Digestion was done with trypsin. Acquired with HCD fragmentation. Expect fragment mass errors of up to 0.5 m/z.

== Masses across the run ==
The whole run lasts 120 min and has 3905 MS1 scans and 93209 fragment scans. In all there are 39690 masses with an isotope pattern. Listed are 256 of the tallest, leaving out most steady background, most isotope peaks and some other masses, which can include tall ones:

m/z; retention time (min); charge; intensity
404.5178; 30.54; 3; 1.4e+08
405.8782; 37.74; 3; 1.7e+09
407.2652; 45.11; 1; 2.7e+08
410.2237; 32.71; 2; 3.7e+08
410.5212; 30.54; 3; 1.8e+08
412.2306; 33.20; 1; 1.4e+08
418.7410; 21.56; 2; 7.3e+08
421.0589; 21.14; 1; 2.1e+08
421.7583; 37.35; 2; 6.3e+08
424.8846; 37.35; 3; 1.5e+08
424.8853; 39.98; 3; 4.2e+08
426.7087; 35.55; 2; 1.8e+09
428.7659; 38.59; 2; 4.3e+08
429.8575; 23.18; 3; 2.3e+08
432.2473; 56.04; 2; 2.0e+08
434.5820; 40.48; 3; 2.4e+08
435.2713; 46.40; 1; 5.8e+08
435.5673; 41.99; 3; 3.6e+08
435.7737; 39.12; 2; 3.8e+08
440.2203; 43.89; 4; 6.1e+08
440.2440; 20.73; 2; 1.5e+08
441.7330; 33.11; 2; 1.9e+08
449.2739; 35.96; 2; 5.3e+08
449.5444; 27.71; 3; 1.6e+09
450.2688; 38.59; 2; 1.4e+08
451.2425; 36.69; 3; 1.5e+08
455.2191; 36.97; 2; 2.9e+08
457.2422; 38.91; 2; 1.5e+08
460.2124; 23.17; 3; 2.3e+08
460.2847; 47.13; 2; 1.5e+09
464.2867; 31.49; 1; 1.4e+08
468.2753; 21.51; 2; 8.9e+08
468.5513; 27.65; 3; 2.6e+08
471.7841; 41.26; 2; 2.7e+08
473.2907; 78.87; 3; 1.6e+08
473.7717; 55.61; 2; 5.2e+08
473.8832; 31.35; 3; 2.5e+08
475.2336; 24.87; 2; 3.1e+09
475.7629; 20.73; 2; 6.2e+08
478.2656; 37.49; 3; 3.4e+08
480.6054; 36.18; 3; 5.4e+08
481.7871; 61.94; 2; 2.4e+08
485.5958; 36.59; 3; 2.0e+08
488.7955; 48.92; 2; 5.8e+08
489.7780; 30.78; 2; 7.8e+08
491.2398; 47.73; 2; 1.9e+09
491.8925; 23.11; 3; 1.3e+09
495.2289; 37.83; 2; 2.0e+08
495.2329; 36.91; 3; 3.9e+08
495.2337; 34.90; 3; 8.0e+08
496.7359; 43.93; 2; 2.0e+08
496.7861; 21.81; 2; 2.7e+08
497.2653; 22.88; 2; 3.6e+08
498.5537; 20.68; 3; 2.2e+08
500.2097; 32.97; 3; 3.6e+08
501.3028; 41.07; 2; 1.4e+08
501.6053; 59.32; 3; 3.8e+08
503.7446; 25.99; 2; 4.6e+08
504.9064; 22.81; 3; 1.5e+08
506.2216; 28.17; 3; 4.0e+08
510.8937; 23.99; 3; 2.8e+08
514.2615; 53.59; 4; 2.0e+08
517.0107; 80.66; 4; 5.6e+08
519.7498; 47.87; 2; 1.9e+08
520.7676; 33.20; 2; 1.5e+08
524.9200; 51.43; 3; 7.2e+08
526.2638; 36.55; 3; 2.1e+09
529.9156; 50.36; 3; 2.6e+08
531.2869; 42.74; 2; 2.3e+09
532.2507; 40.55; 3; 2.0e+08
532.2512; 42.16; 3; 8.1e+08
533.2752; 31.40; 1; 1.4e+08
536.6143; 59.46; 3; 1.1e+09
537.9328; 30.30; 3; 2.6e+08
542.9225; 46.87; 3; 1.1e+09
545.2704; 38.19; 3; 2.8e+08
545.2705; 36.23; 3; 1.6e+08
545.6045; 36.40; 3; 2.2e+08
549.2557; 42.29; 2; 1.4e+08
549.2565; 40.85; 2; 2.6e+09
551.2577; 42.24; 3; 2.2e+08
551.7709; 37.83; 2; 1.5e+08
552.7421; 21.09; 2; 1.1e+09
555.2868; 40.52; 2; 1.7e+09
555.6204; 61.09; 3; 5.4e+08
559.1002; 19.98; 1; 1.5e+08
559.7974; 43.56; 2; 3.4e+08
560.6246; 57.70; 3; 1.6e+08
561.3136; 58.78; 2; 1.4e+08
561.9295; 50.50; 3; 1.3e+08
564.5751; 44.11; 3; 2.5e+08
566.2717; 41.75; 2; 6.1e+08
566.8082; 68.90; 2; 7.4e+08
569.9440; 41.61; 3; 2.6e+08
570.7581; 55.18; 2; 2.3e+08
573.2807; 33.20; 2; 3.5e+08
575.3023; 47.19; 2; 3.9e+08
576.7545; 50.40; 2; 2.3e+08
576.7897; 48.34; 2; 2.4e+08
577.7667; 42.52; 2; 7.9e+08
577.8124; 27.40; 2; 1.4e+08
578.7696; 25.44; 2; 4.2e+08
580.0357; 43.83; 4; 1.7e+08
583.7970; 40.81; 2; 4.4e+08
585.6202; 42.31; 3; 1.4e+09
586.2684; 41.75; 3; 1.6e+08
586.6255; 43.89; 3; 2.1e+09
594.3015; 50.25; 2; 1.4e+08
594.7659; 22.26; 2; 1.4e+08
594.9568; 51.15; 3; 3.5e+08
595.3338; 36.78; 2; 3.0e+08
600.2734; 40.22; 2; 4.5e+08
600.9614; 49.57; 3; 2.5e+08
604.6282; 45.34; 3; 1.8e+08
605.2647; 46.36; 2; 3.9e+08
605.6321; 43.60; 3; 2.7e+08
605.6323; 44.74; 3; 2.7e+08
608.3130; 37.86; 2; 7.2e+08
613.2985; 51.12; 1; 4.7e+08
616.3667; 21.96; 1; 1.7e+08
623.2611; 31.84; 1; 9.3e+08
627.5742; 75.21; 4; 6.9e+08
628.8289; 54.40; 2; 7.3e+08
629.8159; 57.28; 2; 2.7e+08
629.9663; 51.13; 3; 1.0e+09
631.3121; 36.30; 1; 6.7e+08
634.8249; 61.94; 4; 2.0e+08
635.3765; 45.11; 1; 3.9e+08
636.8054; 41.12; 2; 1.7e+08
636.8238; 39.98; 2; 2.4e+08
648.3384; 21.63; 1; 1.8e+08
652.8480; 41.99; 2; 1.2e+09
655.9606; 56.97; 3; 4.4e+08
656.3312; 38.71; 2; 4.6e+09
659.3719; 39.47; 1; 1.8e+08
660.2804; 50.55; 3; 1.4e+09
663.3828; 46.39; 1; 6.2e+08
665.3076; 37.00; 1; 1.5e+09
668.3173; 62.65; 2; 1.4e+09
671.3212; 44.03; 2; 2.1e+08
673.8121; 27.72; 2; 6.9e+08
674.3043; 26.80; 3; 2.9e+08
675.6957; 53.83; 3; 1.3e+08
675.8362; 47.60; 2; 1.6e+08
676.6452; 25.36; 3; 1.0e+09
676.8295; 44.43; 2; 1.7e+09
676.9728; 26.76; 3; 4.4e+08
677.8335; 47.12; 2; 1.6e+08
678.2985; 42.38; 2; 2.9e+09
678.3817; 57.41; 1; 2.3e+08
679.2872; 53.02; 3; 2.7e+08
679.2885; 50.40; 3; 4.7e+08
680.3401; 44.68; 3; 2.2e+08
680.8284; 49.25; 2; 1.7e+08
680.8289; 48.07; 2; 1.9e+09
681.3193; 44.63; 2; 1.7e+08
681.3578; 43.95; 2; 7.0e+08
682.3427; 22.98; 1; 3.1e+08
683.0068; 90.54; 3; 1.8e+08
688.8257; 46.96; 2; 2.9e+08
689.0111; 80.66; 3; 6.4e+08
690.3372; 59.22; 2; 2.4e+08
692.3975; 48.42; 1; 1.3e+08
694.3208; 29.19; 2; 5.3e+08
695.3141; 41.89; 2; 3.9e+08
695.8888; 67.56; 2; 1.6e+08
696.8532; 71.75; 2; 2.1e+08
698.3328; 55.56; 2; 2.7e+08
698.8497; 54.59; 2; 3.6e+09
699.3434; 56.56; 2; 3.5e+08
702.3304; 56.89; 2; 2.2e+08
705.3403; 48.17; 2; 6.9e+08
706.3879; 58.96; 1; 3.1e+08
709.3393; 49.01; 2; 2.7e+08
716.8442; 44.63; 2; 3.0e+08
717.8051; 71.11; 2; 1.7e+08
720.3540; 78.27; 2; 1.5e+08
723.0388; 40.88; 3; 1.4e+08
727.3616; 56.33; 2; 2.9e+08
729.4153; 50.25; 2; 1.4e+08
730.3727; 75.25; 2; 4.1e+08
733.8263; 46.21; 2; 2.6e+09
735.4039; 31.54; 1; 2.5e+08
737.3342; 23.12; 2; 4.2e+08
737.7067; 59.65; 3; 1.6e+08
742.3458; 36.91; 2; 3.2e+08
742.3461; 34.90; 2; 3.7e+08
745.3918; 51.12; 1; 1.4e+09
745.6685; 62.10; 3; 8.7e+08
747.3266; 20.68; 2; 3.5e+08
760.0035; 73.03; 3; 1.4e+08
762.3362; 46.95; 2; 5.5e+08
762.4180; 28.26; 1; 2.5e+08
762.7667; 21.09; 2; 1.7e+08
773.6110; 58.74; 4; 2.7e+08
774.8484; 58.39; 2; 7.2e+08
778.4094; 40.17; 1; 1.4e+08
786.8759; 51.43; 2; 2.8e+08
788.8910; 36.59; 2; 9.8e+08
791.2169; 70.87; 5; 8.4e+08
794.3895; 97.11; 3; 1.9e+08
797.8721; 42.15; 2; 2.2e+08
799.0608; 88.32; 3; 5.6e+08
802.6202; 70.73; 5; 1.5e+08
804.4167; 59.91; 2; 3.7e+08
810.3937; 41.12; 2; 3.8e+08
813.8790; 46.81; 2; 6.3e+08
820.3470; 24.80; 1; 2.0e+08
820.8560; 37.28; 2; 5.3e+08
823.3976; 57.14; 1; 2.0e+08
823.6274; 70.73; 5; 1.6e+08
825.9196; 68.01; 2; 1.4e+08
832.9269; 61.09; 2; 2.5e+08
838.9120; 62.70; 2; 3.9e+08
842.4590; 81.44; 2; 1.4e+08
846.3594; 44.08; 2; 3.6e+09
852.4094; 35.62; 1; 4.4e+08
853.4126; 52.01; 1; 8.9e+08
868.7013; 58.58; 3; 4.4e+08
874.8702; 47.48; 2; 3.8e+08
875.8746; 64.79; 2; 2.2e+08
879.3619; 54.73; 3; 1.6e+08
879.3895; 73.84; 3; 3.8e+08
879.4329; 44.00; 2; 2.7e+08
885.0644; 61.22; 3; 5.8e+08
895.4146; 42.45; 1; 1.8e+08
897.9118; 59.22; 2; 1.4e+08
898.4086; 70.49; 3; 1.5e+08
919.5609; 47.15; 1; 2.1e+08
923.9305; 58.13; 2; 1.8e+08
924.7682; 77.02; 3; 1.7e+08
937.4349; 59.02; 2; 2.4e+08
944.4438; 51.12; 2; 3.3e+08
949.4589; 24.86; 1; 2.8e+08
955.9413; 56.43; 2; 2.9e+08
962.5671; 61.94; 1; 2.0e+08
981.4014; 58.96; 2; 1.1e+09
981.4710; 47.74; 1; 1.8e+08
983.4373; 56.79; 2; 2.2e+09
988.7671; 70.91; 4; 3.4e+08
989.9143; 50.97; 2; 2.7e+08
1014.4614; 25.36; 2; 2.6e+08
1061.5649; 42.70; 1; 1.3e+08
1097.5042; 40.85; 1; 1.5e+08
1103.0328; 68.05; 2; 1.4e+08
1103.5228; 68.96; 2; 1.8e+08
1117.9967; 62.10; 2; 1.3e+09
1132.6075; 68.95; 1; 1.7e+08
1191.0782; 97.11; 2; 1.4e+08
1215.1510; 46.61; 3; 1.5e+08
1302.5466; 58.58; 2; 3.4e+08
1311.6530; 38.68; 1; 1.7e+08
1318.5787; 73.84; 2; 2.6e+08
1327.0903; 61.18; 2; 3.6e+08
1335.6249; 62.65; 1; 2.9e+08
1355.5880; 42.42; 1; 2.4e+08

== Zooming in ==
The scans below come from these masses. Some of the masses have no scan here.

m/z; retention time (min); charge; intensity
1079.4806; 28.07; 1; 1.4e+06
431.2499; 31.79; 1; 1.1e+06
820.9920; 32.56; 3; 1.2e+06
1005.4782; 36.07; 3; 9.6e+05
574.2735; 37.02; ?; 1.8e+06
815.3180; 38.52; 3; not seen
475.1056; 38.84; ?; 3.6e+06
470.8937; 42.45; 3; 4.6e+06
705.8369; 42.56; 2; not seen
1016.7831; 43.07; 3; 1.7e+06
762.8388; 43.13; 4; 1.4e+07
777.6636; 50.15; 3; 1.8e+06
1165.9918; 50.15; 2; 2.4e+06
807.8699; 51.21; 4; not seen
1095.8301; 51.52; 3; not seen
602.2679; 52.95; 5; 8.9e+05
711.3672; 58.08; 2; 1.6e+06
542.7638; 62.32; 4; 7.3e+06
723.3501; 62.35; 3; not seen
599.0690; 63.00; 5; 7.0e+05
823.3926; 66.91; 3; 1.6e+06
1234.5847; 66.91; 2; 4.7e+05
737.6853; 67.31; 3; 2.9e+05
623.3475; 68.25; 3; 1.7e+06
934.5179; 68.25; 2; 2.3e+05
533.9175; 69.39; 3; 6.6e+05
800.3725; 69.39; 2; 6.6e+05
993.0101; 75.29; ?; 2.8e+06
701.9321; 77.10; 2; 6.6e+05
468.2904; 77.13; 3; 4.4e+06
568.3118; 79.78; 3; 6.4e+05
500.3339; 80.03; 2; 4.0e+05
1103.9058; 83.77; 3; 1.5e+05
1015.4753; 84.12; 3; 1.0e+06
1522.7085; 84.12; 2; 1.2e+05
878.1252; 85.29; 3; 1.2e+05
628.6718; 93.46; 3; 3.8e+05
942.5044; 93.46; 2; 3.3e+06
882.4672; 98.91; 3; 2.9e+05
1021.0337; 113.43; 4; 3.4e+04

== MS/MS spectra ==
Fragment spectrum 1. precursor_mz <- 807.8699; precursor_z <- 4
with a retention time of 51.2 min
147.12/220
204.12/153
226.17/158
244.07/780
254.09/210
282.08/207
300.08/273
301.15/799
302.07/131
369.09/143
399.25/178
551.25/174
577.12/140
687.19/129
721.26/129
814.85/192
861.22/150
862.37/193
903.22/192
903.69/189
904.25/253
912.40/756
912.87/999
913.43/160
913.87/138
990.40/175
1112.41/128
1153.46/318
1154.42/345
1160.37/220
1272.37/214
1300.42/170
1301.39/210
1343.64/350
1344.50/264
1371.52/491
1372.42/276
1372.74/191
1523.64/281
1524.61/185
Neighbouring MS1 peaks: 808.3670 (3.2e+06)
Putative peptide: SQGSSC[Carbamidomethyl]ALESPDSVPVGIC[Carbamidomethyl]HGSLSESQGNPGK
Probability correct: 0.90
Close rivals: none found
Matched peaks: 147.12 (y1), 204.12 (y2), 301.15 (y3), 687.19 (y7), 1160.37 (y12), 814.85 (y16 2+), 912.87 (y18 2+), 990.40 (b10-NH3), 903.22 (y9 or b9-NH3)

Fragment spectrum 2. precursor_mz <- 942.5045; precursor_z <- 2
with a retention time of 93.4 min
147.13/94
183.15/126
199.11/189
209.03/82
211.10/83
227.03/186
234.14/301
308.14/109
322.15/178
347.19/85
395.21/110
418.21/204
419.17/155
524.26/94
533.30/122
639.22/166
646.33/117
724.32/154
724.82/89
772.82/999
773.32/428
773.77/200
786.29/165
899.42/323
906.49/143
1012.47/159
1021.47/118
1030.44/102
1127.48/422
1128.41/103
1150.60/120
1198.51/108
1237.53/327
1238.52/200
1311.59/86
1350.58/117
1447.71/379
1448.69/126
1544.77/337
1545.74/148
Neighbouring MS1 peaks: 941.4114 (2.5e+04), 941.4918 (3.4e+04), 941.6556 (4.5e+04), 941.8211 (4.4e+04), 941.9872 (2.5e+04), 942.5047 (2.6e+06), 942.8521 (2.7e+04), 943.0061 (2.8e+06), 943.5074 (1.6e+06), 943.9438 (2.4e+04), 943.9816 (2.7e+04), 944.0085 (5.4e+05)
Putative peptide: EPLPPLSEDFLLDALSK
Probability correct: 0.99
Close rivals: none found
Matched peaks: 147.13 (y1), 234.14 (y2), 347.19 (y3), 418.21 (y4), 533.30 (y5), 646.33 (y6), 906.49 (y8), 1021.47 (y9), 1150.60 (y10), 1237.53 (y11), 1350.58 (y12), 1447.71 (y13), 724.32 (y13 2+), 1544.77 (y14), 772.82 (y14 2+), 227.03 (b2), 209.03 (b2-H2O), 322.15 (b3-H2O), 199.11 (a2), 1545.74 (y14 isotope)

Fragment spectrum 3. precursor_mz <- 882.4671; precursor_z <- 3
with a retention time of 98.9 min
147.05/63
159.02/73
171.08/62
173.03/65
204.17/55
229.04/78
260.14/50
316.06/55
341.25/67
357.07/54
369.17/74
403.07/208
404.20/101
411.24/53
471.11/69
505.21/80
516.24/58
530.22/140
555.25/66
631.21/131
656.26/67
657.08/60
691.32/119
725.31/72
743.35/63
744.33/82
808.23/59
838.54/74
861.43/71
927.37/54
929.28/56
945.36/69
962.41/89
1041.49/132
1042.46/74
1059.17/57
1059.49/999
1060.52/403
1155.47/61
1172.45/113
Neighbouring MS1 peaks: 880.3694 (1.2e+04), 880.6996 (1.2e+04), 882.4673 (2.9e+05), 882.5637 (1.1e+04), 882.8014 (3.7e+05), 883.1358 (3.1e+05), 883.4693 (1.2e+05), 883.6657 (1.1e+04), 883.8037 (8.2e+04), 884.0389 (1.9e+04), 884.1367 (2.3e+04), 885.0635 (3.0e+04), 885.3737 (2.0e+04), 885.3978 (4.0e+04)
Putative peptide: [Carbamyl]-LDMLDLSNNLLTTVPTGLWTSLGK
Probability correct: 0.85
Close rivals: none found
Matched peaks: 147.05 (y1), 204.17 (y2), 404.20 (y4), 505.21 (y5), 691.32 (y6), 861.43 (y8), 962.41 (y9), 1059.49 (y10), 403.07 (b3), 516.24 (b4), 631.21 (b5), 744.33 (b6), 945.36 (b8), 1172.45 (b10), 927.37 (b8-H2O), 1155.47 (b10-NH3), 530.22 (y10 2+ or b9 2+), 1041.49 (y10-H2O or b9-H2O), 159.02 (imm(W)), 1060.52 (y10 isotope)

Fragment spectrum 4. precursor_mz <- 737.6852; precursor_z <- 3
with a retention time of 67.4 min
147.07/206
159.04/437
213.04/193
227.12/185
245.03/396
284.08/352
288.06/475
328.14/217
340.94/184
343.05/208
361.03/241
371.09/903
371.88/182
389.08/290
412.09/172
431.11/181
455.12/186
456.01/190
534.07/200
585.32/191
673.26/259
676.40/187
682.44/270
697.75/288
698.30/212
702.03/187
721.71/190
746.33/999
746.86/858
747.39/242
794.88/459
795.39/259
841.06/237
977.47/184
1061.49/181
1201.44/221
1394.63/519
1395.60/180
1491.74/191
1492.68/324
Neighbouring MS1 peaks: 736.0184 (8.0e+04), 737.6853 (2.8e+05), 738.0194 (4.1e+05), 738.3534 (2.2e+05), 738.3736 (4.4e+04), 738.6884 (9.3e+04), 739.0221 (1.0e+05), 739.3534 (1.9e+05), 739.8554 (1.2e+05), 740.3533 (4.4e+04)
Putative peptide: [Carbamyl]-DETYAPPPFSEDKFIFHK
Probability correct: 0.85
Close rivals: none found
Matched peaks: 147.07 (y1), 284.08 (y2), 431.11 (y3), 1394.63 (y11), 697.75 (y11 2+), 1491.74 (y12), 746.33 (y12 2+), 794.88 (y13 2+), 159.04 (b1), 288.06 (b2), 389.08 (b3), 1061.49 (b9), 673.26 (y5-H2O), 371.09 (b3-H2O), 534.07 (b4-H2O), 361.03 (a3), 1395.60 (y11 isotope)

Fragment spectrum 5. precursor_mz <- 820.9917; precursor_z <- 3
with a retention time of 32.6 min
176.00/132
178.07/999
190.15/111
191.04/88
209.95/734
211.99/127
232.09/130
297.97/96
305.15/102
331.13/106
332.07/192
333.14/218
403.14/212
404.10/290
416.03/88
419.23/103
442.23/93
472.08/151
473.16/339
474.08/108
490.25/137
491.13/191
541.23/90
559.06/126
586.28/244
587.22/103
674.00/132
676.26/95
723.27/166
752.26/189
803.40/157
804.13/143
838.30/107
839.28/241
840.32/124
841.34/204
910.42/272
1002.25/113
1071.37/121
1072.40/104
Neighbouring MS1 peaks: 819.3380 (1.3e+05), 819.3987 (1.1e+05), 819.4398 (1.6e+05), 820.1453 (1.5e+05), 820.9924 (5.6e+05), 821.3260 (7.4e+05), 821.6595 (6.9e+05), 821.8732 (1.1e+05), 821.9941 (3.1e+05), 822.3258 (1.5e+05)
Putative peptide: C[Carbamidomethyl]HPATGVDYTC[Carbamidomethyl]EC[Carbamidomethyl]ASGYQGDGR
Probability correct: 0.90
Close rivals: none found
Matched peaks: 232.09 (y2), 404.10 (y4), 752.26 (y7), 839.28 (y8), 910.42 (y9), 297.97 (b2), 723.27 (b7), 838.30 (b8), 840.32 (y8 isotope)

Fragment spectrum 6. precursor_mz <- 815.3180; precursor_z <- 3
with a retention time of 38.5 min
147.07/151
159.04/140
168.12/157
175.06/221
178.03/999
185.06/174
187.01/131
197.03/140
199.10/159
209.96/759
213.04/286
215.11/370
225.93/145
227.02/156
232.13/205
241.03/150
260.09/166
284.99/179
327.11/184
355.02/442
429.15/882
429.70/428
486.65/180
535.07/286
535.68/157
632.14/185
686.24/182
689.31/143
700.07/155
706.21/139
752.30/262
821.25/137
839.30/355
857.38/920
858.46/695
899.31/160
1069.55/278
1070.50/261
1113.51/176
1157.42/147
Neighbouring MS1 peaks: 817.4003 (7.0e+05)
Putative peptide: none found

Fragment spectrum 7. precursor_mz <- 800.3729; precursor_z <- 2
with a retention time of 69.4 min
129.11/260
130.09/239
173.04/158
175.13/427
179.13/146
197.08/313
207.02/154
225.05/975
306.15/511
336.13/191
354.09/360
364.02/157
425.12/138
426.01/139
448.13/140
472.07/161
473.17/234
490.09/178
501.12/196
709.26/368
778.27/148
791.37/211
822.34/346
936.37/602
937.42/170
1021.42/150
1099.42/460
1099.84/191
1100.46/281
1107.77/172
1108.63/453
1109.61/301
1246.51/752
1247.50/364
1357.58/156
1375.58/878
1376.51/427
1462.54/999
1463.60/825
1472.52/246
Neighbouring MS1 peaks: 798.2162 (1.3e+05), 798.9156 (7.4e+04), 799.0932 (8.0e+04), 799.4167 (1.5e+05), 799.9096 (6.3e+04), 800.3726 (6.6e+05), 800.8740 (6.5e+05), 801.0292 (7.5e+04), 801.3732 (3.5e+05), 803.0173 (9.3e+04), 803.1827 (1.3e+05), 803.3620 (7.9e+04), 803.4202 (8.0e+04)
Putative peptide: HSEFYNLFNC[Carbamidomethyl]LR
Probability correct: 0.99
Close rivals: none found
Matched peaks: 175.13 (y1), 448.13 (y3), 709.26 (y5), 822.34 (y6), 936.37 (y7), 1099.42 (y8), 1246.51 (y9), 1375.58 (y10), 1462.54 (y11), 225.05 (b2), 354.09 (b3), 501.12 (b4), 778.27 (b6), 1357.58 (y10-H2O), 207.02 (b2-H2O), 336.13 (b3-H2O), 1021.42 (b8-NH3), 197.08 (a2), 473.17 (a4), 791.37 (p-H2O 2+), 937.42 (y7 isotope), 1247.50 (y9 isotope), 1376.51 (y10 isotope), 1463.60 (y11 isotope)

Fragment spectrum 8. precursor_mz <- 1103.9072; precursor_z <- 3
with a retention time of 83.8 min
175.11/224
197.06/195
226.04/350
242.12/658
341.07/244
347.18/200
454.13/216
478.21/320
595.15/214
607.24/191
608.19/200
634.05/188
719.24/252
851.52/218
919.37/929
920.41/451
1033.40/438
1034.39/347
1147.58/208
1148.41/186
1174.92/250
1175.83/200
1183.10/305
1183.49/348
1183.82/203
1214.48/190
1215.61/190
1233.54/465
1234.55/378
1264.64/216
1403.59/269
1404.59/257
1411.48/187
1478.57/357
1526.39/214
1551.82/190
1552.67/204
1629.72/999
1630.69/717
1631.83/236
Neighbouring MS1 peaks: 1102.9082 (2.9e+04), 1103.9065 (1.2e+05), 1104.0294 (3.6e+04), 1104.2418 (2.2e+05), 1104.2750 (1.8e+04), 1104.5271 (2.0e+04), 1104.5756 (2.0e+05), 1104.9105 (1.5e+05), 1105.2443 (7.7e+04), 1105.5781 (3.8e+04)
Putative peptide: IQLGFC[Carbamidomethyl]IIHAENGVKPEGLSLNPSQFLGDR
Probability correct: 0.90
Close rivals: none found
Matched peaks: 175.11 (y1), 347.18 (y3), 607.24 (y5), 919.37 (y8), 1033.40 (y9), 1233.54 (y11), 1403.59 (y13), 1629.72 (y15), 1183.49 (y22 2+), 1478.57 (y27 2+), 242.12 (b2), 719.24 (b6), 1552.67 (b14), 1215.61 (y11-H2O), 1264.64 (b11-H2O), 920.41 (y8 isotope), 1034.39 (y9 isotope), 1234.55 (y11 isotope), 1404.59 (y13 isotope), 1630.69 (y15 isotope)

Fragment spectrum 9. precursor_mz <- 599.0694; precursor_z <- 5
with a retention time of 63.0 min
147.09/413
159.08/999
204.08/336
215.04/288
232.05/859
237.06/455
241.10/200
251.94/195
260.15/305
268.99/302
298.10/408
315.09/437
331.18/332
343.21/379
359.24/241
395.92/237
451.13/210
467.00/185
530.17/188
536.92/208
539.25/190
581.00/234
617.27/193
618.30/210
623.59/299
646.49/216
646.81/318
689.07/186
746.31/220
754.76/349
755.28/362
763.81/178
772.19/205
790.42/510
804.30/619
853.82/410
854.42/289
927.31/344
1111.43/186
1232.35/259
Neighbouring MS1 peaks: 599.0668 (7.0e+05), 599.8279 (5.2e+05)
Putative peptide: SSWQEGDTYAC[Carbamidomethyl]VVMHEALHNHYTQK
Probability correct: 0.99
Close rivals: none found
Matched peaks: 147.09 (y1), 539.25 (y4), 790.42 (y6), 927.31 (y7), 1111.43 (y9), 755.28 (y12 2+), 804.30 (y13 2+), 536.92 (y13 3+), 853.82 (y14 2+), 646.81 (y16 3+), 618.30 (b5), 359.24 (y3-NH3), 343.21 (b3-H2O), 395.92 (y6 2+ or b7 2+), 746.31 (y12-NH3 2+ or y12-H2O 2+), 772.19 (b7-H2O or y6-H2O), 159.08 (imm(W))

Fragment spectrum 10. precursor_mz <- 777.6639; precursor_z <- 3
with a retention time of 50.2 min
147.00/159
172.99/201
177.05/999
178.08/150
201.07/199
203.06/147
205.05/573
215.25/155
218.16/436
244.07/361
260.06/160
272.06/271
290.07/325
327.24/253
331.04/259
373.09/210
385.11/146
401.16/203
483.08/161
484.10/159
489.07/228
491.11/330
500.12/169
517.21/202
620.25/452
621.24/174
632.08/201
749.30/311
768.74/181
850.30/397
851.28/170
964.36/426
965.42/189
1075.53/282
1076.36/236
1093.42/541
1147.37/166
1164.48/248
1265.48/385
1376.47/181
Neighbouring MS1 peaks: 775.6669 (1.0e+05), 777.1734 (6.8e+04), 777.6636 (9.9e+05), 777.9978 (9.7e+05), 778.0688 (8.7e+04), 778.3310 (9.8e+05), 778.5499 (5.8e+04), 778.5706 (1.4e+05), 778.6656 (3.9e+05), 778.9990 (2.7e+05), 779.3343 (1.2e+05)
Putative peptide: GFSDGAIEC[Carbamidomethyl]ETAENTEEC[Carbamidomethyl]IAK
Probability correct: 0.99
Close rivals: none found
Matched peaks: 147.00 (y1), 218.16 (y2), 331.04 (y3), 491.11 (y4), 620.25 (y5), 749.30 (y6), 850.30 (y7), 964.36 (y8), 1093.42 (y9), 1164.48 (y10), 1265.48 (y11), 205.05 (b2), 201.07 (y2-NH3), 768.74 (y13-H2O 2+), 517.21 (b6-H2O), 177.05 (a2), 621.24 (y5 isotope), 851.28 (y7 isotope), 965.42 (y8 isotope)

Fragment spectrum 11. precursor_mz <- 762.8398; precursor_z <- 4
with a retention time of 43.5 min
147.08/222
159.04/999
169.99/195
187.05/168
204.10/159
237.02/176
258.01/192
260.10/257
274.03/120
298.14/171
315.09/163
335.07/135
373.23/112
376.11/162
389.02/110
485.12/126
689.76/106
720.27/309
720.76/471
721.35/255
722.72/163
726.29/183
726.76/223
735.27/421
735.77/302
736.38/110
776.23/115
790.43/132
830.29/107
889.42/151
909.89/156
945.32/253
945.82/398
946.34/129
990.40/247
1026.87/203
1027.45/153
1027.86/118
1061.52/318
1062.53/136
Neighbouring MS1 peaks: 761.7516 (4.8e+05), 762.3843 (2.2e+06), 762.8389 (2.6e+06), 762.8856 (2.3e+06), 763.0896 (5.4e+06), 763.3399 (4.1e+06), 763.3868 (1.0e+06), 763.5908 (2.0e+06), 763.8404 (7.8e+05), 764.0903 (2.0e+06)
Putative peptide: NSWQEGDTYTC[Carbamidomethyl]VVMHEALHNHYTQK
Probability correct: 0.30
Close rivals: [Carbamidomethyl]-SSWQEGDTYAC[Carbamidomethyl]VVMHEALHNHYTQK - 0.05
Matched peaks, assuming the first: 147.08 (y1), 376.11 (y3), 790.43 (y6), 1061.52 (b18 2+), 159.04 (imm(W))

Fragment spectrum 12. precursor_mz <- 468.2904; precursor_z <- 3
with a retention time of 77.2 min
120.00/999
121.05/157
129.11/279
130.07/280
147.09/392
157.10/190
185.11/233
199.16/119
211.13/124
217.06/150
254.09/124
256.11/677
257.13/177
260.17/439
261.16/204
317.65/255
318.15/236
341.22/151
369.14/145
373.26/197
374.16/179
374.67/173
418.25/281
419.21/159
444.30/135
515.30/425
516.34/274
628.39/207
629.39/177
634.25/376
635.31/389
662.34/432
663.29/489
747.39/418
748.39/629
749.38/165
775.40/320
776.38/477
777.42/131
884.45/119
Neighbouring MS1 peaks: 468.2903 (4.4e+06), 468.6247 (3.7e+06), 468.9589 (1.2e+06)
Putative peptide: FNRPFLIAAILK
Probability correct: 0.99
Close rivals: none found
Matched peaks: 147.09 (y1), 260.17 (y2), 373.26 (y3), 444.30 (y4), 515.30 (y5), 418.25 (b3), 662.34 (b5), 775.40 (b6), 129.11 (y1-H2O), 130.07 (y1-NH3), 628.39 (y6 or y11 2+), 120.00 (imm(F))

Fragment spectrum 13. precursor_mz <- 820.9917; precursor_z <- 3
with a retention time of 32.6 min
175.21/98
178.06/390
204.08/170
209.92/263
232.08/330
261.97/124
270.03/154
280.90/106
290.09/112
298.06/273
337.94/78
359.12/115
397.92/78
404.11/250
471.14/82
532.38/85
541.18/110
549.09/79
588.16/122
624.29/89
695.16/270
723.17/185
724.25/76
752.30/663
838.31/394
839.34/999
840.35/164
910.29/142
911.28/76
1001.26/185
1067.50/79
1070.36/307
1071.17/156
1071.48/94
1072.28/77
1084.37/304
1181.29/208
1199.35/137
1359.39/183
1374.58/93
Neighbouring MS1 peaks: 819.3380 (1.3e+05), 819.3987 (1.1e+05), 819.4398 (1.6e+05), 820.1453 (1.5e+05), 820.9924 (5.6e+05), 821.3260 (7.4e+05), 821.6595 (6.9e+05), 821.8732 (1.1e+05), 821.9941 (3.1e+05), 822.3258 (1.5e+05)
Same precursor as scan 5 and at about the same time. Recurring here: scan 5's b2, b7, b8, y2, y4, y7, y8 and y9.
Putative peptide: C[Carbamidomethyl]HPATGVDYTC[Carbamidomethyl]EC[Carbamidomethyl]ASGYQGDGR
Probability correct: 0.99
Close rivals: none found
Matched peaks: 175.21 (y1), 232.08 (y2), 404.11 (y4), 695.16 (y6), 752.30 (y7), 839.34 (y8), 910.29 (y9), 1070.36 (y10), 1199.35 (y11), 1359.39 (y12), 298.06 (b2), 624.29 (b6), 723.17 (b7), 838.31 (b8), 1001.26 (b9), 549.09 (b5-H2O), 1084.37 (b10-H2O), 270.03 (a2), 724.25 (b7 isotope), 840.35 (y8 isotope), 911.28 (y9 isotope), 1071.17 (y10 isotope)

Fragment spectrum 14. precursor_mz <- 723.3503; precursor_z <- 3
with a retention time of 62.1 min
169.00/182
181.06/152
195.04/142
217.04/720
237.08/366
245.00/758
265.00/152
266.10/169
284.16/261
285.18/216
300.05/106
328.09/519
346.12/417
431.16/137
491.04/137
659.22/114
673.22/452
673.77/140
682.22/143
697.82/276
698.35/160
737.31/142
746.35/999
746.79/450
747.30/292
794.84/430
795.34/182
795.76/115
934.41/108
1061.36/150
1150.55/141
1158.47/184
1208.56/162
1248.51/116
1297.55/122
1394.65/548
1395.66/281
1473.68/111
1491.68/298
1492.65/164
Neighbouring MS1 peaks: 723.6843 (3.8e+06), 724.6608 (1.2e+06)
Relative to scan 4, the neutral mass is about 43.00 Da lighter. Recurring here: that scan's y2, y3, y11, y11 2+, y12, y12 2+ and y13 2+. Moved by the same mass: scan 4's b2 to 245.00, b3 to 346.12.
Putative peptide: DETYAPPPFSEDKFIFHK
Probability correct: 0.99
Close rivals: none found
Matched peaks: 284.16 (y2), 431.16 (y3), 934.41 (y7), 1150.55 (y9), 1297.55 (y10), 1394.65 (y11), 697.82 (y11 2+), 1491.68 (y12), 746.35 (y12 2+), 794.84 (y13 2+), 245.00 (b2), 346.12 (b3), 266.10 (y2-H2O), 673.22 (y5-H2O), 1473.68 (y12-H2O), 737.31 (y12-H2O 2+), 328.09 (b3-H2O), 491.04 (b4-H2O), 659.22 (b6-H2O), 217.04 (a2), 1395.66 (y11 isotope), 1492.65 (y12 isotope)

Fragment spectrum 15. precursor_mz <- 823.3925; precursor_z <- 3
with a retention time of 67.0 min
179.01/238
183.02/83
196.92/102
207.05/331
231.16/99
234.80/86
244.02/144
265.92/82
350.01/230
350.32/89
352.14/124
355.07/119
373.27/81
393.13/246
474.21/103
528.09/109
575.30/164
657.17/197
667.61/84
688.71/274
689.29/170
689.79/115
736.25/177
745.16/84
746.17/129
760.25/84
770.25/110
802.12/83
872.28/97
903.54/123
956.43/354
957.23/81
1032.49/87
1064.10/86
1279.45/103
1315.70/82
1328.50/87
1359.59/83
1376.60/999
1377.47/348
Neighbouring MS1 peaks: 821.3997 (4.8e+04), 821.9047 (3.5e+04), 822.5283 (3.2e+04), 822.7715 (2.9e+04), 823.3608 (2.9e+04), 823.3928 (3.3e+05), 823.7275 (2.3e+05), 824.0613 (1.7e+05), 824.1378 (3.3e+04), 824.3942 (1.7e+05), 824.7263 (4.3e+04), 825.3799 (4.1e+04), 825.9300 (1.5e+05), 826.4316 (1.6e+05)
Putative peptide: [Carbamyl]-YADLTEDQLPSC[Carbamidomethyl]ESLKDTIAR
Probability correct: 0.85
Close rivals: none found
Matched peaks: 575.30 (y5), 352.14 (y6 2+), 903.54 (y8), 1032.49 (y9), 1376.60 (y12), 688.71 (y12 2+), 207.05 (b1), 393.13 (b3), 736.25 (b6), 1359.59 (y12-NH3), 179.01 (a1), 1377.47 (y12 isotope)

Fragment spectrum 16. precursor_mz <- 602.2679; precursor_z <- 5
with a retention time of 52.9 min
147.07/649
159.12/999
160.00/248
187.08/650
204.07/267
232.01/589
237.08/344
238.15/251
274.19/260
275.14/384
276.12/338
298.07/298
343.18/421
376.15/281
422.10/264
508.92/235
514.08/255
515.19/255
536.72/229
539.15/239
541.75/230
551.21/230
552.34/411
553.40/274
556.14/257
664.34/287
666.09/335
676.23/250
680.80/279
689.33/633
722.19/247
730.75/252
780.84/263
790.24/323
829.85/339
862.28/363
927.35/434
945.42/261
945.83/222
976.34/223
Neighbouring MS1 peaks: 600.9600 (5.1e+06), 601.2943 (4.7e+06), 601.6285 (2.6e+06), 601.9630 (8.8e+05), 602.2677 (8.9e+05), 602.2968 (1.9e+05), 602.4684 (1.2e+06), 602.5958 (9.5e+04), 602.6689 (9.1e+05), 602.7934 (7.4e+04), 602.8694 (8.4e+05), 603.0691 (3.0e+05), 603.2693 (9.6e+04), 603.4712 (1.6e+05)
Compared with scan 9, this peptide measures about 15.99 Da heavier. Shared peaks include scan 9's y1, y4 and y7. Shifted by that mass, divided by the ion's charge: scan 9's y14 2+ to 862.28.
Putative peptide: SSWQEGDTYAC[Carbamidomethyl]VVM[Oxidation]HEALHNHYTQK
Probability correct: 0.99
Close rivals: none found
Matched peaks: 147.07 (y1), 275.14 (y2), 376.15 (y3), 539.15 (y4), 676.23 (y5), 927.35 (y7), 556.14 (y9 2+), 689.33 (y11 2+), 508.92 (y12 3+), 862.28 (y14 2+), 945.42 (y23 3+), 790.24 (b7 or y6), 159.12 (imm(W))

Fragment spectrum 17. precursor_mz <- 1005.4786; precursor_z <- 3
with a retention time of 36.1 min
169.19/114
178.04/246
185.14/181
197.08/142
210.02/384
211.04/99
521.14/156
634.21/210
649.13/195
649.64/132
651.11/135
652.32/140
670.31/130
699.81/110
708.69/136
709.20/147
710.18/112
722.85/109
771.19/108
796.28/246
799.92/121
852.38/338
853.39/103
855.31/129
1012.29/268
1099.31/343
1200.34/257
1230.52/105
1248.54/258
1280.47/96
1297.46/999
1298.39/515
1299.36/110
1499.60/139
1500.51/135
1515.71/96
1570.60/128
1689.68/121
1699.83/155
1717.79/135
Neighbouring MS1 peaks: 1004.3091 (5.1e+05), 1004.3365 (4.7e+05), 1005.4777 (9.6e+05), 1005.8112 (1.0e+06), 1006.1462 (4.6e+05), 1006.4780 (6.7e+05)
Putative peptide: [Gln->pyro-Glu]-QEKPAERPVETPVATTPTSTDSTSGDSSR
Probability correct: 0.90
Close rivals: none found
Matched peaks: 521.14 (y5), 709.20 (y7), 796.28 (y8), 1012.29 (y10), 1099.31 (y11), 1200.34 (y12), 1297.46 (y13), 699.81 (y14 2+), 1499.60 (y15), 1570.60 (y16), 185.14 (b3 2+), 1248.54 (b11), 722.85 (b13 2+), 1515.71 (b14), 1717.79 (b16), 1280.47 (y13-NH3), 799.92 (b15-H2O 2+), 1699.83 (b16-H2O), 649.13 (b6-NH3 or y13 2+), 1230.52 (b11-H2O or y24-H2O 2+), 1298.39 (y13 isotope), 1500.51 (y15 isotope)

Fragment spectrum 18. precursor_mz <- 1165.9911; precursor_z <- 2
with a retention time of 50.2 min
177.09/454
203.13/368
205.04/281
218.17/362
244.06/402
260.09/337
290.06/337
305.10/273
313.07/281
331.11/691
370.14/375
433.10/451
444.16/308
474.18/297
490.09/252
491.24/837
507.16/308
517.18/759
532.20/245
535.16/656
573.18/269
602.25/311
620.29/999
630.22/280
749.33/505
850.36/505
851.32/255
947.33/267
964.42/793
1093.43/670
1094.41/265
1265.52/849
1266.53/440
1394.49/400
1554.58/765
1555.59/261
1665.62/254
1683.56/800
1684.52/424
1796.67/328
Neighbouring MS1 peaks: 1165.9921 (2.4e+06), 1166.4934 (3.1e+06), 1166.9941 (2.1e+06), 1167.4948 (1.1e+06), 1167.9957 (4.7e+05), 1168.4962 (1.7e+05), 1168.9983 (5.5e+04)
Same neutral mass as scan 10, in a different charge state and at about the same time. The peaks in common include scan 10's y3, y4, y5, y6, y7, y8, y9 and y11.
Putative peptide: GFSDGAIEC[Carbamidomethyl]ETAENTEEC[Carbamidomethyl]IAK
Probability correct: 0.99
Close rivals: none found
Matched peaks: 218.17 (y2), 331.11 (y3), 491.24 (y4), 620.29 (y5), 749.33 (y6), 850.36 (y7), 964.42 (y8), 1093.43 (y9), 1265.52 (y11), 1394.49 (y12), 1554.58 (y13), 1683.56 (y14), 1796.67 (y15), 205.04 (b2), 535.16 (b6), 313.07 (y3-H2O), 474.18 (y4-NH3), 602.25 (y5-H2O), 947.33 (y8-NH3), 1665.62 (y14-H2O), 517.18 (b6-H2O), 630.22 (b7-H2O), 177.09 (a2), 507.16 (a6), 851.32 (y7 isotope), 1094.41 (y9 isotope), 1266.53 (y11 isotope), 1555.59 (y13 isotope), 1684.52 (y14 isotope)

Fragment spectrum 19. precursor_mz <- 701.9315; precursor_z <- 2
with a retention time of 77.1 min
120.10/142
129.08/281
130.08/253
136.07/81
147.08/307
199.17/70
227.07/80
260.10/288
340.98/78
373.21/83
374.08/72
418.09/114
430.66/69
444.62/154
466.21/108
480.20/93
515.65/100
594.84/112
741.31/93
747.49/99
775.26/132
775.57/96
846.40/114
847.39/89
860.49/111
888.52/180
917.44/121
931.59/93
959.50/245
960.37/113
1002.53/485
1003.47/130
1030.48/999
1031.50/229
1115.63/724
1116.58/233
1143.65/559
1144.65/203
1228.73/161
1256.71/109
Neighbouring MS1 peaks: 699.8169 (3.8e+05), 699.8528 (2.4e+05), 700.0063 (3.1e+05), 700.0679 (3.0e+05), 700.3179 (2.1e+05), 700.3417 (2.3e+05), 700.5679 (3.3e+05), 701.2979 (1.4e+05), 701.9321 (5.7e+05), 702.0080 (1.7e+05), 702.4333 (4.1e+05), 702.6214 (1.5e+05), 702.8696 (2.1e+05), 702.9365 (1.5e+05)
Same neutral mass as scan 12, at another charge and at about the same time. The peaks in common include that scan's b3, b6, y1, y2 and y3.
Putative peptide: FNRPFLIAAILK
Probability correct: 0.99
Close rivals: none found
Matched peaks: 147.08 (y1), 260.10 (y2), 373.21 (y3), 741.31 (y7), 418.09 (b3), 775.26 (b6), 959.50 (b8), 480.20 (b8 2+), 1030.48 (b9), 1143.65 (b10), 1256.71 (b11), 129.08 (y1-H2O), 860.49 (a7), 1002.53 (a9), 1115.63 (a10), 1228.73 (a11), 888.52 (y8 or b7), 960.37 (b8 isotope), 1031.50 (b9 isotope), 1144.65 (b10 isotope)

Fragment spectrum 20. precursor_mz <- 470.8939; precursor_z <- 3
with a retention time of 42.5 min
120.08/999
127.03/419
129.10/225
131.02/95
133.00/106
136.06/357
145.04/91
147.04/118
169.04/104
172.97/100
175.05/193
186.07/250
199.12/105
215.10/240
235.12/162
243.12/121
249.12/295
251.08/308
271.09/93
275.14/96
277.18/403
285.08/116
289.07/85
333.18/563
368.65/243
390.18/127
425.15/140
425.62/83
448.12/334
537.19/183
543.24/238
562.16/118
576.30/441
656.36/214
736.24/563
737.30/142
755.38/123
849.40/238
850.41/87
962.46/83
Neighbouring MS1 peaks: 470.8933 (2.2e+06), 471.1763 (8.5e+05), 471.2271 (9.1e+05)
Putative peptide: GDFELLC[Carbamidomethyl]KDGTR
Probability correct: 0.99
Close rivals: none found
Matched peaks: 175.05 (y1), 333.18 (y3), 448.12 (y4), 576.30 (y5), 736.24 (y6), 368.65 (y6 2+), 849.40 (y7), 425.15 (y7 2+), 962.46 (y8), 172.97 (b2), 562.16 (b5), 537.19 (y9-H2O 2+), 145.04 (a2), 120.08 (imm(F)), 737.30 (y6 isotope), 850.41 (y7 isotope)

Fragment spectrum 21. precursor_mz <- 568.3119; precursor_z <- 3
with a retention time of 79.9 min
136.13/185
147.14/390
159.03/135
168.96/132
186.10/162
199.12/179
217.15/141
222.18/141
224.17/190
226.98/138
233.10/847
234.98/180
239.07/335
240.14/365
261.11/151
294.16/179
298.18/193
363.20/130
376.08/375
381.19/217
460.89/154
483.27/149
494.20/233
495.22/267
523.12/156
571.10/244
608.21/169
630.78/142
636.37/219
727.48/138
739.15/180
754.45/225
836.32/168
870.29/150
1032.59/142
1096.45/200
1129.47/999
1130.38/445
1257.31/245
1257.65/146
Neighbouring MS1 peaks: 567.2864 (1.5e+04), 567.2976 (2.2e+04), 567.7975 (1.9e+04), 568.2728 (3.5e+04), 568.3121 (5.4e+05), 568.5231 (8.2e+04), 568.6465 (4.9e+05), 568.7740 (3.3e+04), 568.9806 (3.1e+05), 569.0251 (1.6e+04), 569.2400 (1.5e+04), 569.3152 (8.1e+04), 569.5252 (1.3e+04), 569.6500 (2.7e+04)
Putative peptide: LFGQKPYDFLLSFK
Probability correct: 0.99
Close rivals: none found
Matched peaks: 147.14 (y1), 294.16 (y2), 381.19 (y3), 494.20 (y4), 754.45 (y6), 1032.59 (y8), 1129.47 (y9), 1257.65 (y10), 261.11 (b2), 1096.45 (b9), 363.20 (y3-H2O), 233.10 (a2), 136.13 (imm(Y)), 1130.38 (y9 isotope)

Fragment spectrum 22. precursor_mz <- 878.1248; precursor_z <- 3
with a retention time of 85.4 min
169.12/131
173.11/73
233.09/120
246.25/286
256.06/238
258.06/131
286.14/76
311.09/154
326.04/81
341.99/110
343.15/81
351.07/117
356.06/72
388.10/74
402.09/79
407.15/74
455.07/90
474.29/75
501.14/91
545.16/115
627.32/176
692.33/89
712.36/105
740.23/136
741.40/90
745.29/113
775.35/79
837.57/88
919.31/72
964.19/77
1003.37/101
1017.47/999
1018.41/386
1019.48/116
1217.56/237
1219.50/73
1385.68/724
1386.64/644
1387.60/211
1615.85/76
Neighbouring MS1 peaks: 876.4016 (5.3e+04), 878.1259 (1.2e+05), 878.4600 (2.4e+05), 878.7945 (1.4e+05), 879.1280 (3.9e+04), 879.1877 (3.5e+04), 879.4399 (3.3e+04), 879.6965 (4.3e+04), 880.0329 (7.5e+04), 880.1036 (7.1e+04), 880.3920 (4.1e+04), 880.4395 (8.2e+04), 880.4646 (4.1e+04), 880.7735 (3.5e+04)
Putative peptide: [Carbamidomethyl]-VTASGPGLSTYGVPASLPVEFAIDAR
Probability correct: 0.40
Close rivals: none found
Matched peaks: 246.25 (y2), 474.29 (y4), 545.16 (y5), 692.33 (y6), 1017.47 (y9), 1217.56 (y11), 1385.68 (y13), 1003.37 (y19 2+), 258.06 (b2), 627.32 (b7), 740.23 (b8), 1615.85 (b17), 311.09 (b3-H2O), 455.07 (b5-H2O), 388.10 (a4), 712.36 (a8), 1018.41 (y9 isotope), 1386.64 (y13 isotope)

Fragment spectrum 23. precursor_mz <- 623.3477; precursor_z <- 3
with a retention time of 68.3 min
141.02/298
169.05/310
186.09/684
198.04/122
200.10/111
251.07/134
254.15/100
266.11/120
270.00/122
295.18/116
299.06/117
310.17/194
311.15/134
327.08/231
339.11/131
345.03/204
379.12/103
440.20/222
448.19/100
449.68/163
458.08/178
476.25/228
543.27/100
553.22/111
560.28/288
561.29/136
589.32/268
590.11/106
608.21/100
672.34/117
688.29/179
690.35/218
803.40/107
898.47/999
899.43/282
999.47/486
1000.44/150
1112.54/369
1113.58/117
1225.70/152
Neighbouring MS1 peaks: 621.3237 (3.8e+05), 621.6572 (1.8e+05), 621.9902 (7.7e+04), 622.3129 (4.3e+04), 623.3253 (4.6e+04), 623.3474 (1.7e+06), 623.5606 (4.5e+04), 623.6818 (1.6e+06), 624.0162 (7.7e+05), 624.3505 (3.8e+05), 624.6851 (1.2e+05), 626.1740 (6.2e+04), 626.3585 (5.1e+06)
Putative peptide: ANLGGTEILTPLQHIYK
Probability correct: 0.99
Close rivals: none found
Matched peaks: 310.17 (y2), 560.28 (y4), 688.29 (y5), 898.47 (y7), 449.68 (y7 2+), 999.47 (y8), 1112.54 (y9), 1225.70 (y10), 186.09 (b2), 299.06 (b3), 379.12 (b8 2+), 543.27 (y4-NH3), 169.05 (b2-NH3), 339.11 (b4-NH3), 561.29 (y4 isotope), 899.43 (y7 isotope), 1000.44 (y8 isotope), 1113.58 (y9 isotope)

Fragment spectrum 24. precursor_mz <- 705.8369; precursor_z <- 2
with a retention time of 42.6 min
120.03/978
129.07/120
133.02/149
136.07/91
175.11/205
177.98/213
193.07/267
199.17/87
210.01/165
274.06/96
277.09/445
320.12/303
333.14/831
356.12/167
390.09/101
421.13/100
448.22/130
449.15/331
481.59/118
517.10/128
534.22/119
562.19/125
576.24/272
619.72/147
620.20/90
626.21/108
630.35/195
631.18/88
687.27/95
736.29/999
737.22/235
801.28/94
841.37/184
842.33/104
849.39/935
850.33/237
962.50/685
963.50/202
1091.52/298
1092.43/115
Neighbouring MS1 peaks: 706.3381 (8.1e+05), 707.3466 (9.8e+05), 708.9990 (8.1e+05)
Same neutral mass as scan 20, at another charge and at about the same time. The peaks in common include that scan's b5, y1, y3, y4, y5, y6, y7 and y8.
Putative peptide: GDFELLC[Carbamidomethyl]KDGTR
Probability correct: 0.99
Close rivals: none found
Matched peaks: 175.11 (y1), 333.14 (y3), 448.22 (y4), 576.24 (y5), 736.29 (y6), 849.39 (y7), 962.50 (y8), 1091.52 (y9), 619.72 (y10 2+), 320.12 (b3), 449.15 (b4), 562.19 (b5), 421.13 (a4), 534.22 (a5), 120.03 (imm(F)), 737.22 (y6 isotope), 850.33 (y7 isotope), 1092.43 (y9 isotope)

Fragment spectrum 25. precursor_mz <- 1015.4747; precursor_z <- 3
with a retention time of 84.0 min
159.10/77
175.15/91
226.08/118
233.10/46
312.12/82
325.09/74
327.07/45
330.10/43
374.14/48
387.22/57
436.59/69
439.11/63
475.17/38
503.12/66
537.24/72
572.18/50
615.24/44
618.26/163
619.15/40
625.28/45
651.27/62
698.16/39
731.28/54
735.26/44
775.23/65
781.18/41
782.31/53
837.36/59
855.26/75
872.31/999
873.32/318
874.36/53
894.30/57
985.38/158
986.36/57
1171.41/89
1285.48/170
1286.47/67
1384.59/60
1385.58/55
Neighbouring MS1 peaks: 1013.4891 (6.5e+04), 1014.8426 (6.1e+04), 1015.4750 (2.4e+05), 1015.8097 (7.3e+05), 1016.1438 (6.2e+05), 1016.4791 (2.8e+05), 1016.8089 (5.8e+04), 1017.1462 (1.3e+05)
Putative peptide: ESIYPYLEDIPDPQVNWIPC[Carbamidomethyl]NNPDR
Probability correct: 0.90
Close rivals: none found
Matched peaks: 175.15 (y1), 387.22 (y3), 615.24 (y5), 775.23 (y6), 872.31 (y7), 436.59 (y7 2+), 985.38 (y8), 1171.41 (y9), 1285.48 (y10), 1384.59 (y11), 330.10 (b3), 855.26 (y7-NH3), 312.12 (b3-H2O), 475.17 (b4-H2O), 572.18 (b5-H2O), 735.26 (b6-H2O), 159.10 (imm(W)), 873.32 (y7 isotope), 986.36 (y8 isotope), 1286.47 (y10 isotope), 1385.58 (y11 isotope)

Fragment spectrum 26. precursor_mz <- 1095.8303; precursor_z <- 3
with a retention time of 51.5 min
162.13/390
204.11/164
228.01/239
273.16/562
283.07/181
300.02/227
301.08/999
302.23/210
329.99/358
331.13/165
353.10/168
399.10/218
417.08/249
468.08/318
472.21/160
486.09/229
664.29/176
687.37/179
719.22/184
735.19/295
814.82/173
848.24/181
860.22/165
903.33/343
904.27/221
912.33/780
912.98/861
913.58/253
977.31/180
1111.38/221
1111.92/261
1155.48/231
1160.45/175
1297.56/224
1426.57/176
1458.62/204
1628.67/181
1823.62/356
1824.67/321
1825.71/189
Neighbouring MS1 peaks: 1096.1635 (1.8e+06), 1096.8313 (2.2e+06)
Compared with scan 1, the neutral mass is about 57.02 Da heavier. Shared peaks include that scan's y2, y3, y7, y12 and y16 2+.
Putative peptide: [Carbamidomethyl]-SQGSSC[Carbamidomethyl]ALESPDSVPVGIC[Carbamidomethyl]HGSLSESQGNPGK
Probability correct: 0.75
Close rivals: none found
Matched peaks: 204.11 (y2), 301.08 (y3), 472.21 (y5), 687.37 (y7), 903.33 (y9), 1160.45 (y12), 1297.56 (y13), 814.82 (y16 2+), 1823.62 (y18), 912.33 (y18 2+), 1111.92 (y22 2+), 1155.48 (y23 2+), 273.16 (b2), 329.99 (b3), 417.08 (b4), 664.29 (b6), 735.19 (b7), 848.24 (b8), 977.31 (b9), 283.07 (y3-H2O), 399.10 (b4-H2O), 486.09 (b5-H2O), 1426.57 (y28-NH3 2+ or y28-H2O 2+), 904.27 (y9 isotope), 1824.67 (y18 isotope)

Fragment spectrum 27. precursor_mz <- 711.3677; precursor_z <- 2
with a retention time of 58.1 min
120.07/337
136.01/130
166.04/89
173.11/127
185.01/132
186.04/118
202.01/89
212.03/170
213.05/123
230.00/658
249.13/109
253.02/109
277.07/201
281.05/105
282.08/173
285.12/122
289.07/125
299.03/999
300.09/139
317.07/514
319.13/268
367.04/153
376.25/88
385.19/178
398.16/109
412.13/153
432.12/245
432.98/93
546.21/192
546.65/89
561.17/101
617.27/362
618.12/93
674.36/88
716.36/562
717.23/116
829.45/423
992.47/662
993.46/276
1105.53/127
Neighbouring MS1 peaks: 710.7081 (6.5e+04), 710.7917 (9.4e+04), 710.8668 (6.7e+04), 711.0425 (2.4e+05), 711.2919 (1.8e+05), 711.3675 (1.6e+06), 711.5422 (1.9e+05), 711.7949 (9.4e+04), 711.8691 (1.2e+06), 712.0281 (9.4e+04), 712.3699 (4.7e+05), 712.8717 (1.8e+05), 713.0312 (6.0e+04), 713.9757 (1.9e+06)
Putative peptide: DNSIYIVANIGDK
Probability correct: 0.99
Close rivals: none found
Matched peaks: 319.13 (y3), 432.12 (y4), 546.21 (y5), 617.27 (y6), 716.36 (y7), 829.45 (y8), 992.47 (y9), 1105.53 (y10), 230.00 (b2), 317.07 (b3), 212.03 (b2-H2O), 299.03 (b3-H2O), 412.13 (b4-H2O), 202.01 (a2), 289.07 (a3), 136.01 (imm(Y)), 432.98 (y4 isotope), 618.12 (y6 isotope), 717.23 (y7 isotope), 993.46 (y9 isotope)

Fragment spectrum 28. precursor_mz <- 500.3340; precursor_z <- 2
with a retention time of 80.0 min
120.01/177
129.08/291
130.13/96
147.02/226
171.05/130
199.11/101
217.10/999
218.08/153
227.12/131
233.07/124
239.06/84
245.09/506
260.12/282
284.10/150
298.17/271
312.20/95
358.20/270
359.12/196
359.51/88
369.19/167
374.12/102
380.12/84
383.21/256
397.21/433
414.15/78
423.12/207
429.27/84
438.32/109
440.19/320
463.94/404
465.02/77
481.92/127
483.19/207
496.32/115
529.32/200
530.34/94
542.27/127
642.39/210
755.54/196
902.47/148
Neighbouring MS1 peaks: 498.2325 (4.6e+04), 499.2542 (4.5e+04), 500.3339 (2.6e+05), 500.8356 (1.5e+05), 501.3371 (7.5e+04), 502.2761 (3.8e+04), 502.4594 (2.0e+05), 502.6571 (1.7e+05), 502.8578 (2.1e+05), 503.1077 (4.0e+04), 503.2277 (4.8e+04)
Putative peptide: PFLIAVVLK
Probability correct: 0.99
Close rivals: none found
Matched peaks: 147.02 (y1), 260.12 (y2), 529.32 (y5), 642.39 (y6), 755.54 (y7), 902.47 (y8), 245.09 (b2), 358.20 (b3), 542.27 (b5), 129.08 (y1-H2O), 227.12 (b2-H2O), 217.10 (a2), 120.01 (imm(F)), 530.34 (y5 isotope)

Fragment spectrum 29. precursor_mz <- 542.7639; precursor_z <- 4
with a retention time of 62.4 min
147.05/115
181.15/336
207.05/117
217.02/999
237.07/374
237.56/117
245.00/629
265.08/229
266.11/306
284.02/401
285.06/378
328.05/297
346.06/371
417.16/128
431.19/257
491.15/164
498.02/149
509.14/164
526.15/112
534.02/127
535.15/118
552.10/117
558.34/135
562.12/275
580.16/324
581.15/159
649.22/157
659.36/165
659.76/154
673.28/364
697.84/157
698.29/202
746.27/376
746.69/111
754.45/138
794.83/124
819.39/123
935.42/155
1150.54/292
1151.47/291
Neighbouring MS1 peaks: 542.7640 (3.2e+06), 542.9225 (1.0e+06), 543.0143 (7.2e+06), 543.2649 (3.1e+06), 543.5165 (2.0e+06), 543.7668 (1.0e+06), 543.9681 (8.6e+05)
Same neutral mass as scan 14, in a different charge state and at about the same time. Recurring here: that scan's b2, b3, y2, y3, y9, y11 2+, y12 2+ and y13 2+.
Putative peptide: DETYAPPPFSEDKFIFHK
Probability correct: 0.99
Close rivals: none found
Matched peaks: 147.05 (y1), 284.02 (y2), 431.19 (y3), 819.39 (y6), 1150.54 (y9), 698.29 (y11 2+), 746.27 (y12 2+), 498.02 (y12 3+), 794.83 (y13 2+), 245.00 (b2), 346.06 (b3), 509.14 (b4), 580.16 (b5), 266.11 (y2-H2O), 673.28 (y5-H2O), 328.05 (b3-H2O), 491.15 (b4-H2O), 562.12 (b5-H2O), 217.02 (a2), 649.22 (y10 2+ or a6), 581.15 (b5 isotope)

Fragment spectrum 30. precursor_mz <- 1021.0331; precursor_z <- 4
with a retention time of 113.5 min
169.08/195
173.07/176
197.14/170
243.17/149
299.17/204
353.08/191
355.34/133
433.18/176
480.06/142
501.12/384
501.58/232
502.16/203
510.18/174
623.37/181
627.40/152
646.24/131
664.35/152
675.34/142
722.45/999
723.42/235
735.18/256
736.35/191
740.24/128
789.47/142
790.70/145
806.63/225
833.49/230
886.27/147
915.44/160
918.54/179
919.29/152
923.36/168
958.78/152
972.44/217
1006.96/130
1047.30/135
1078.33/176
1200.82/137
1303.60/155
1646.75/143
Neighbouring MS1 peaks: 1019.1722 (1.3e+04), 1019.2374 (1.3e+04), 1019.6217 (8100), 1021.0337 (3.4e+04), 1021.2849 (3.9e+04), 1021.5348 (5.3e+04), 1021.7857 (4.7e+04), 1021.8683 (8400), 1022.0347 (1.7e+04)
Putative peptide: KNPLGLVPVLETSLGQLIYESAITC[Carbamidomethyl]EYLDEAYPEKK
Probability correct: 0.90
Close rivals: none found
Matched peaks: 501.12 (y4), 664.35 (y5), 735.18 (y6), 915.44 (y15 2+), 243.17 (b2), 510.18 (b5), 623.37 (b6), 722.45 (b7), 918.54 (b9), 675.34 (b13 2+), 1646.75 (b16), 646.24 (y5-H2O), 723.42 (b7 isotope)

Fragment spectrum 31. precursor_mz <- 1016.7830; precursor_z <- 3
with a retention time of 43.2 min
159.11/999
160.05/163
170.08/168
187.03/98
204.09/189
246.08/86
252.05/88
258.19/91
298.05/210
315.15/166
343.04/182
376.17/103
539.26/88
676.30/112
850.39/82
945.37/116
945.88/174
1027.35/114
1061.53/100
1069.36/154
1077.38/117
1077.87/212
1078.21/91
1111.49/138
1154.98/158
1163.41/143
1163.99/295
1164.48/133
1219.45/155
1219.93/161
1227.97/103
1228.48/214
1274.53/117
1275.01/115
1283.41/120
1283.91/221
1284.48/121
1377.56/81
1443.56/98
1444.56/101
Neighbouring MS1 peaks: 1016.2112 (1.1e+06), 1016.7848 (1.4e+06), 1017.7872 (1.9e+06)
Putative peptide: SSWQEGDTYAC[Carbamidomethyl]VVM[Carbamidomethyl]HEALHNHYTQK
Probability correct: 0.20
Close rivals: SSWQEGD[Carbamidomethyl]TYAC[Carbamidomethyl]VVMHEALHNHYTQK - 0.05; SSWQE[Carbamidomethyl]GDTYAC[Carbamidomethyl]VVMHEALHNHYTQK - 0.05
Positional isomers that this scan does not fully resolve.
Matched peaks, assuming the first: 376.17 (y3), 539.26 (y4), 676.30 (y5), 1111.49 (y9), 1377.56 (y11), 1061.53 (b18 2+), 258.19 (y2-NH3), 343.04 (b3-H2O), 159.11 (imm(W))

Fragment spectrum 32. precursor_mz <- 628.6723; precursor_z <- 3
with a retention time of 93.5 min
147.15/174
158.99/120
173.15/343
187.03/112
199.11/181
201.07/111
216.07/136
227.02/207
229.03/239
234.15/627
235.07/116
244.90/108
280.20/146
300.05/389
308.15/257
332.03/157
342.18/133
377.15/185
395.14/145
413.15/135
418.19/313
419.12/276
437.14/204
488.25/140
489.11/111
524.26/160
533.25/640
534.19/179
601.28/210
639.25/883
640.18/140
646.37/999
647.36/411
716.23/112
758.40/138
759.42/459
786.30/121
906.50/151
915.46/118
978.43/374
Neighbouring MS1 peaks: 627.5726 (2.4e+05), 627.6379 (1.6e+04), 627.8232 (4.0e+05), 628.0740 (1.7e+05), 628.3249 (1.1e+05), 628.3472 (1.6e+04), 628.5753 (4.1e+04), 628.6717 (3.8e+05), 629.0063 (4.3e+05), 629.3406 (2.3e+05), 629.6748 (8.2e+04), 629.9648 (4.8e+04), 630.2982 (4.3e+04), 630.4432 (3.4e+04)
The same neutral mass as scan 2, at another charge and at about the same time. Recurring here: that scan's b2, y1, y2, y4, y5, y6 and y8.
Putative peptide: EPLPPLSEDFLLDALSK
Probability correct: 0.98
Close rivals: none found
Matched peaks: 147.15 (y1), 234.15 (y2), 418.19 (y4), 533.25 (y5), 646.37 (y6), 759.42 (y7), 906.50 (y8), 227.02 (b2), 437.14 (b4), 978.43 (b9), 216.07 (y2-H2O), 199.11 (a2)

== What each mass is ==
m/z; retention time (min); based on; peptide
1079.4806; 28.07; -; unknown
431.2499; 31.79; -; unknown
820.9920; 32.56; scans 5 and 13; C[Carbamidomethyl]HPATGVDYTC[Carbamidomethyl]EC[Carbamidomethyl]ASGYQGDGR
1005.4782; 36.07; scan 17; [Gln->pyro-Glu]-QEKPAERPVETPVATTPTSTDSTSGDSSR
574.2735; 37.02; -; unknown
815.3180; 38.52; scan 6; unknown
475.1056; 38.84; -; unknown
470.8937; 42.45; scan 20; GDFELLC[Carbamidomethyl]KDGTR
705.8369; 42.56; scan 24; GDFELLC[Carbamidomethyl]KDGTR
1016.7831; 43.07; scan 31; SSWQEGDTYAC[Carbamidomethyl]VVM[Carbamidomethyl]HEALHNHYTQK (only a guess)
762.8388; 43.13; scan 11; NSWQEGDTYTC[Carbamidomethyl]VVMHEALHNHYTQK (only a guess)
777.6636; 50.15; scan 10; GFSDGAIEC[Carbamidomethyl]ETAENTEEC[Carbamidomethyl]IAK
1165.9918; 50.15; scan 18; GFSDGAIEC[Carbamidomethyl]ETAENTEEC[Carbamidomethyl]IAK
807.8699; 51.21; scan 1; SQGSSC[Carbamidomethyl]ALESPDSVPVGIC[Carbamidomethyl]HGSLSESQGNPGK
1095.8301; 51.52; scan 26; [Carbamidomethyl]-SQGSSC[Carbamidomethyl]ALESPDSVPVGIC[Carbamidomethyl]HGSLSESQGNPGK (uncertain)
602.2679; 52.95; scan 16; SSWQEGDTYAC[Carbamidomethyl]VVM[Oxidation]HEALHNHYTQK
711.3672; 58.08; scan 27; DNSIYIVANIGDK
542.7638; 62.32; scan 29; DETYAPPPFSEDKFIFHK
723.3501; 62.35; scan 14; DETYAPPPFSEDKFIFHK
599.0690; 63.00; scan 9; SSWQEGDTYAC[Carbamidomethyl]VVMHEALHNHYTQK
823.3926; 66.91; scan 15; [Carbamyl]-YADLTEDQLPSC[Carbamidomethyl]ESLKDTIAR
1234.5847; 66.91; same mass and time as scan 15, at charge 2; [Carbamyl]-YADLTEDQLPSC[Carbamidomethyl]ESLKDTIAR
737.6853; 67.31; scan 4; [Carbamyl]-DETYAPPPFSEDKFIFHK
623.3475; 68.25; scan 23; ANLGGTEILTPLQHIYK
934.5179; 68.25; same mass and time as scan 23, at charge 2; ANLGGTEILTPLQHIYK
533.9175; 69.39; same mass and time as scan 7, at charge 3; HSEFYNLFNC[Carbamidomethyl]LR
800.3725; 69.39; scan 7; HSEFYNLFNC[Carbamidomethyl]LR
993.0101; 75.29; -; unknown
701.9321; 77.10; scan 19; FNRPFLIAAILK
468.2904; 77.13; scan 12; FNRPFLIAAILK
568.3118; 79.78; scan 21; LFGQKPYDFLLSFK
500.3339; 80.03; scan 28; PFLIAVVLK
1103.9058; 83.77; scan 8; IQLGFC[Carbamidomethyl]IIHAENGVKPEGLSLNPSQFLGDR
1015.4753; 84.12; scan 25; ESIYPYLEDIPDPQVNWIPC[Carbamidomethyl]NNPDR
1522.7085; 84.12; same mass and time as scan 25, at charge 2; ESIYPYLEDIPDPQVNWIPC[Carbamidomethyl]NNPDR
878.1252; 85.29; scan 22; [Carbamidomethyl]-VTASGPGLSTYGVPASLPVEFAIDAR (only a guess)
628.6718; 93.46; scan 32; EPLPPLSEDFLLDALSK
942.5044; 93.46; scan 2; EPLPPLSEDFLLDALSK
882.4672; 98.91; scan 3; [Carbamyl]-LDMLDLSNNLLTTVPTGLWTSLGK
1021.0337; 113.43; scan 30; KNPLGLVPVLETSLGQLIYESAITC[Carbamidomethyl]EYLDEAYPEKK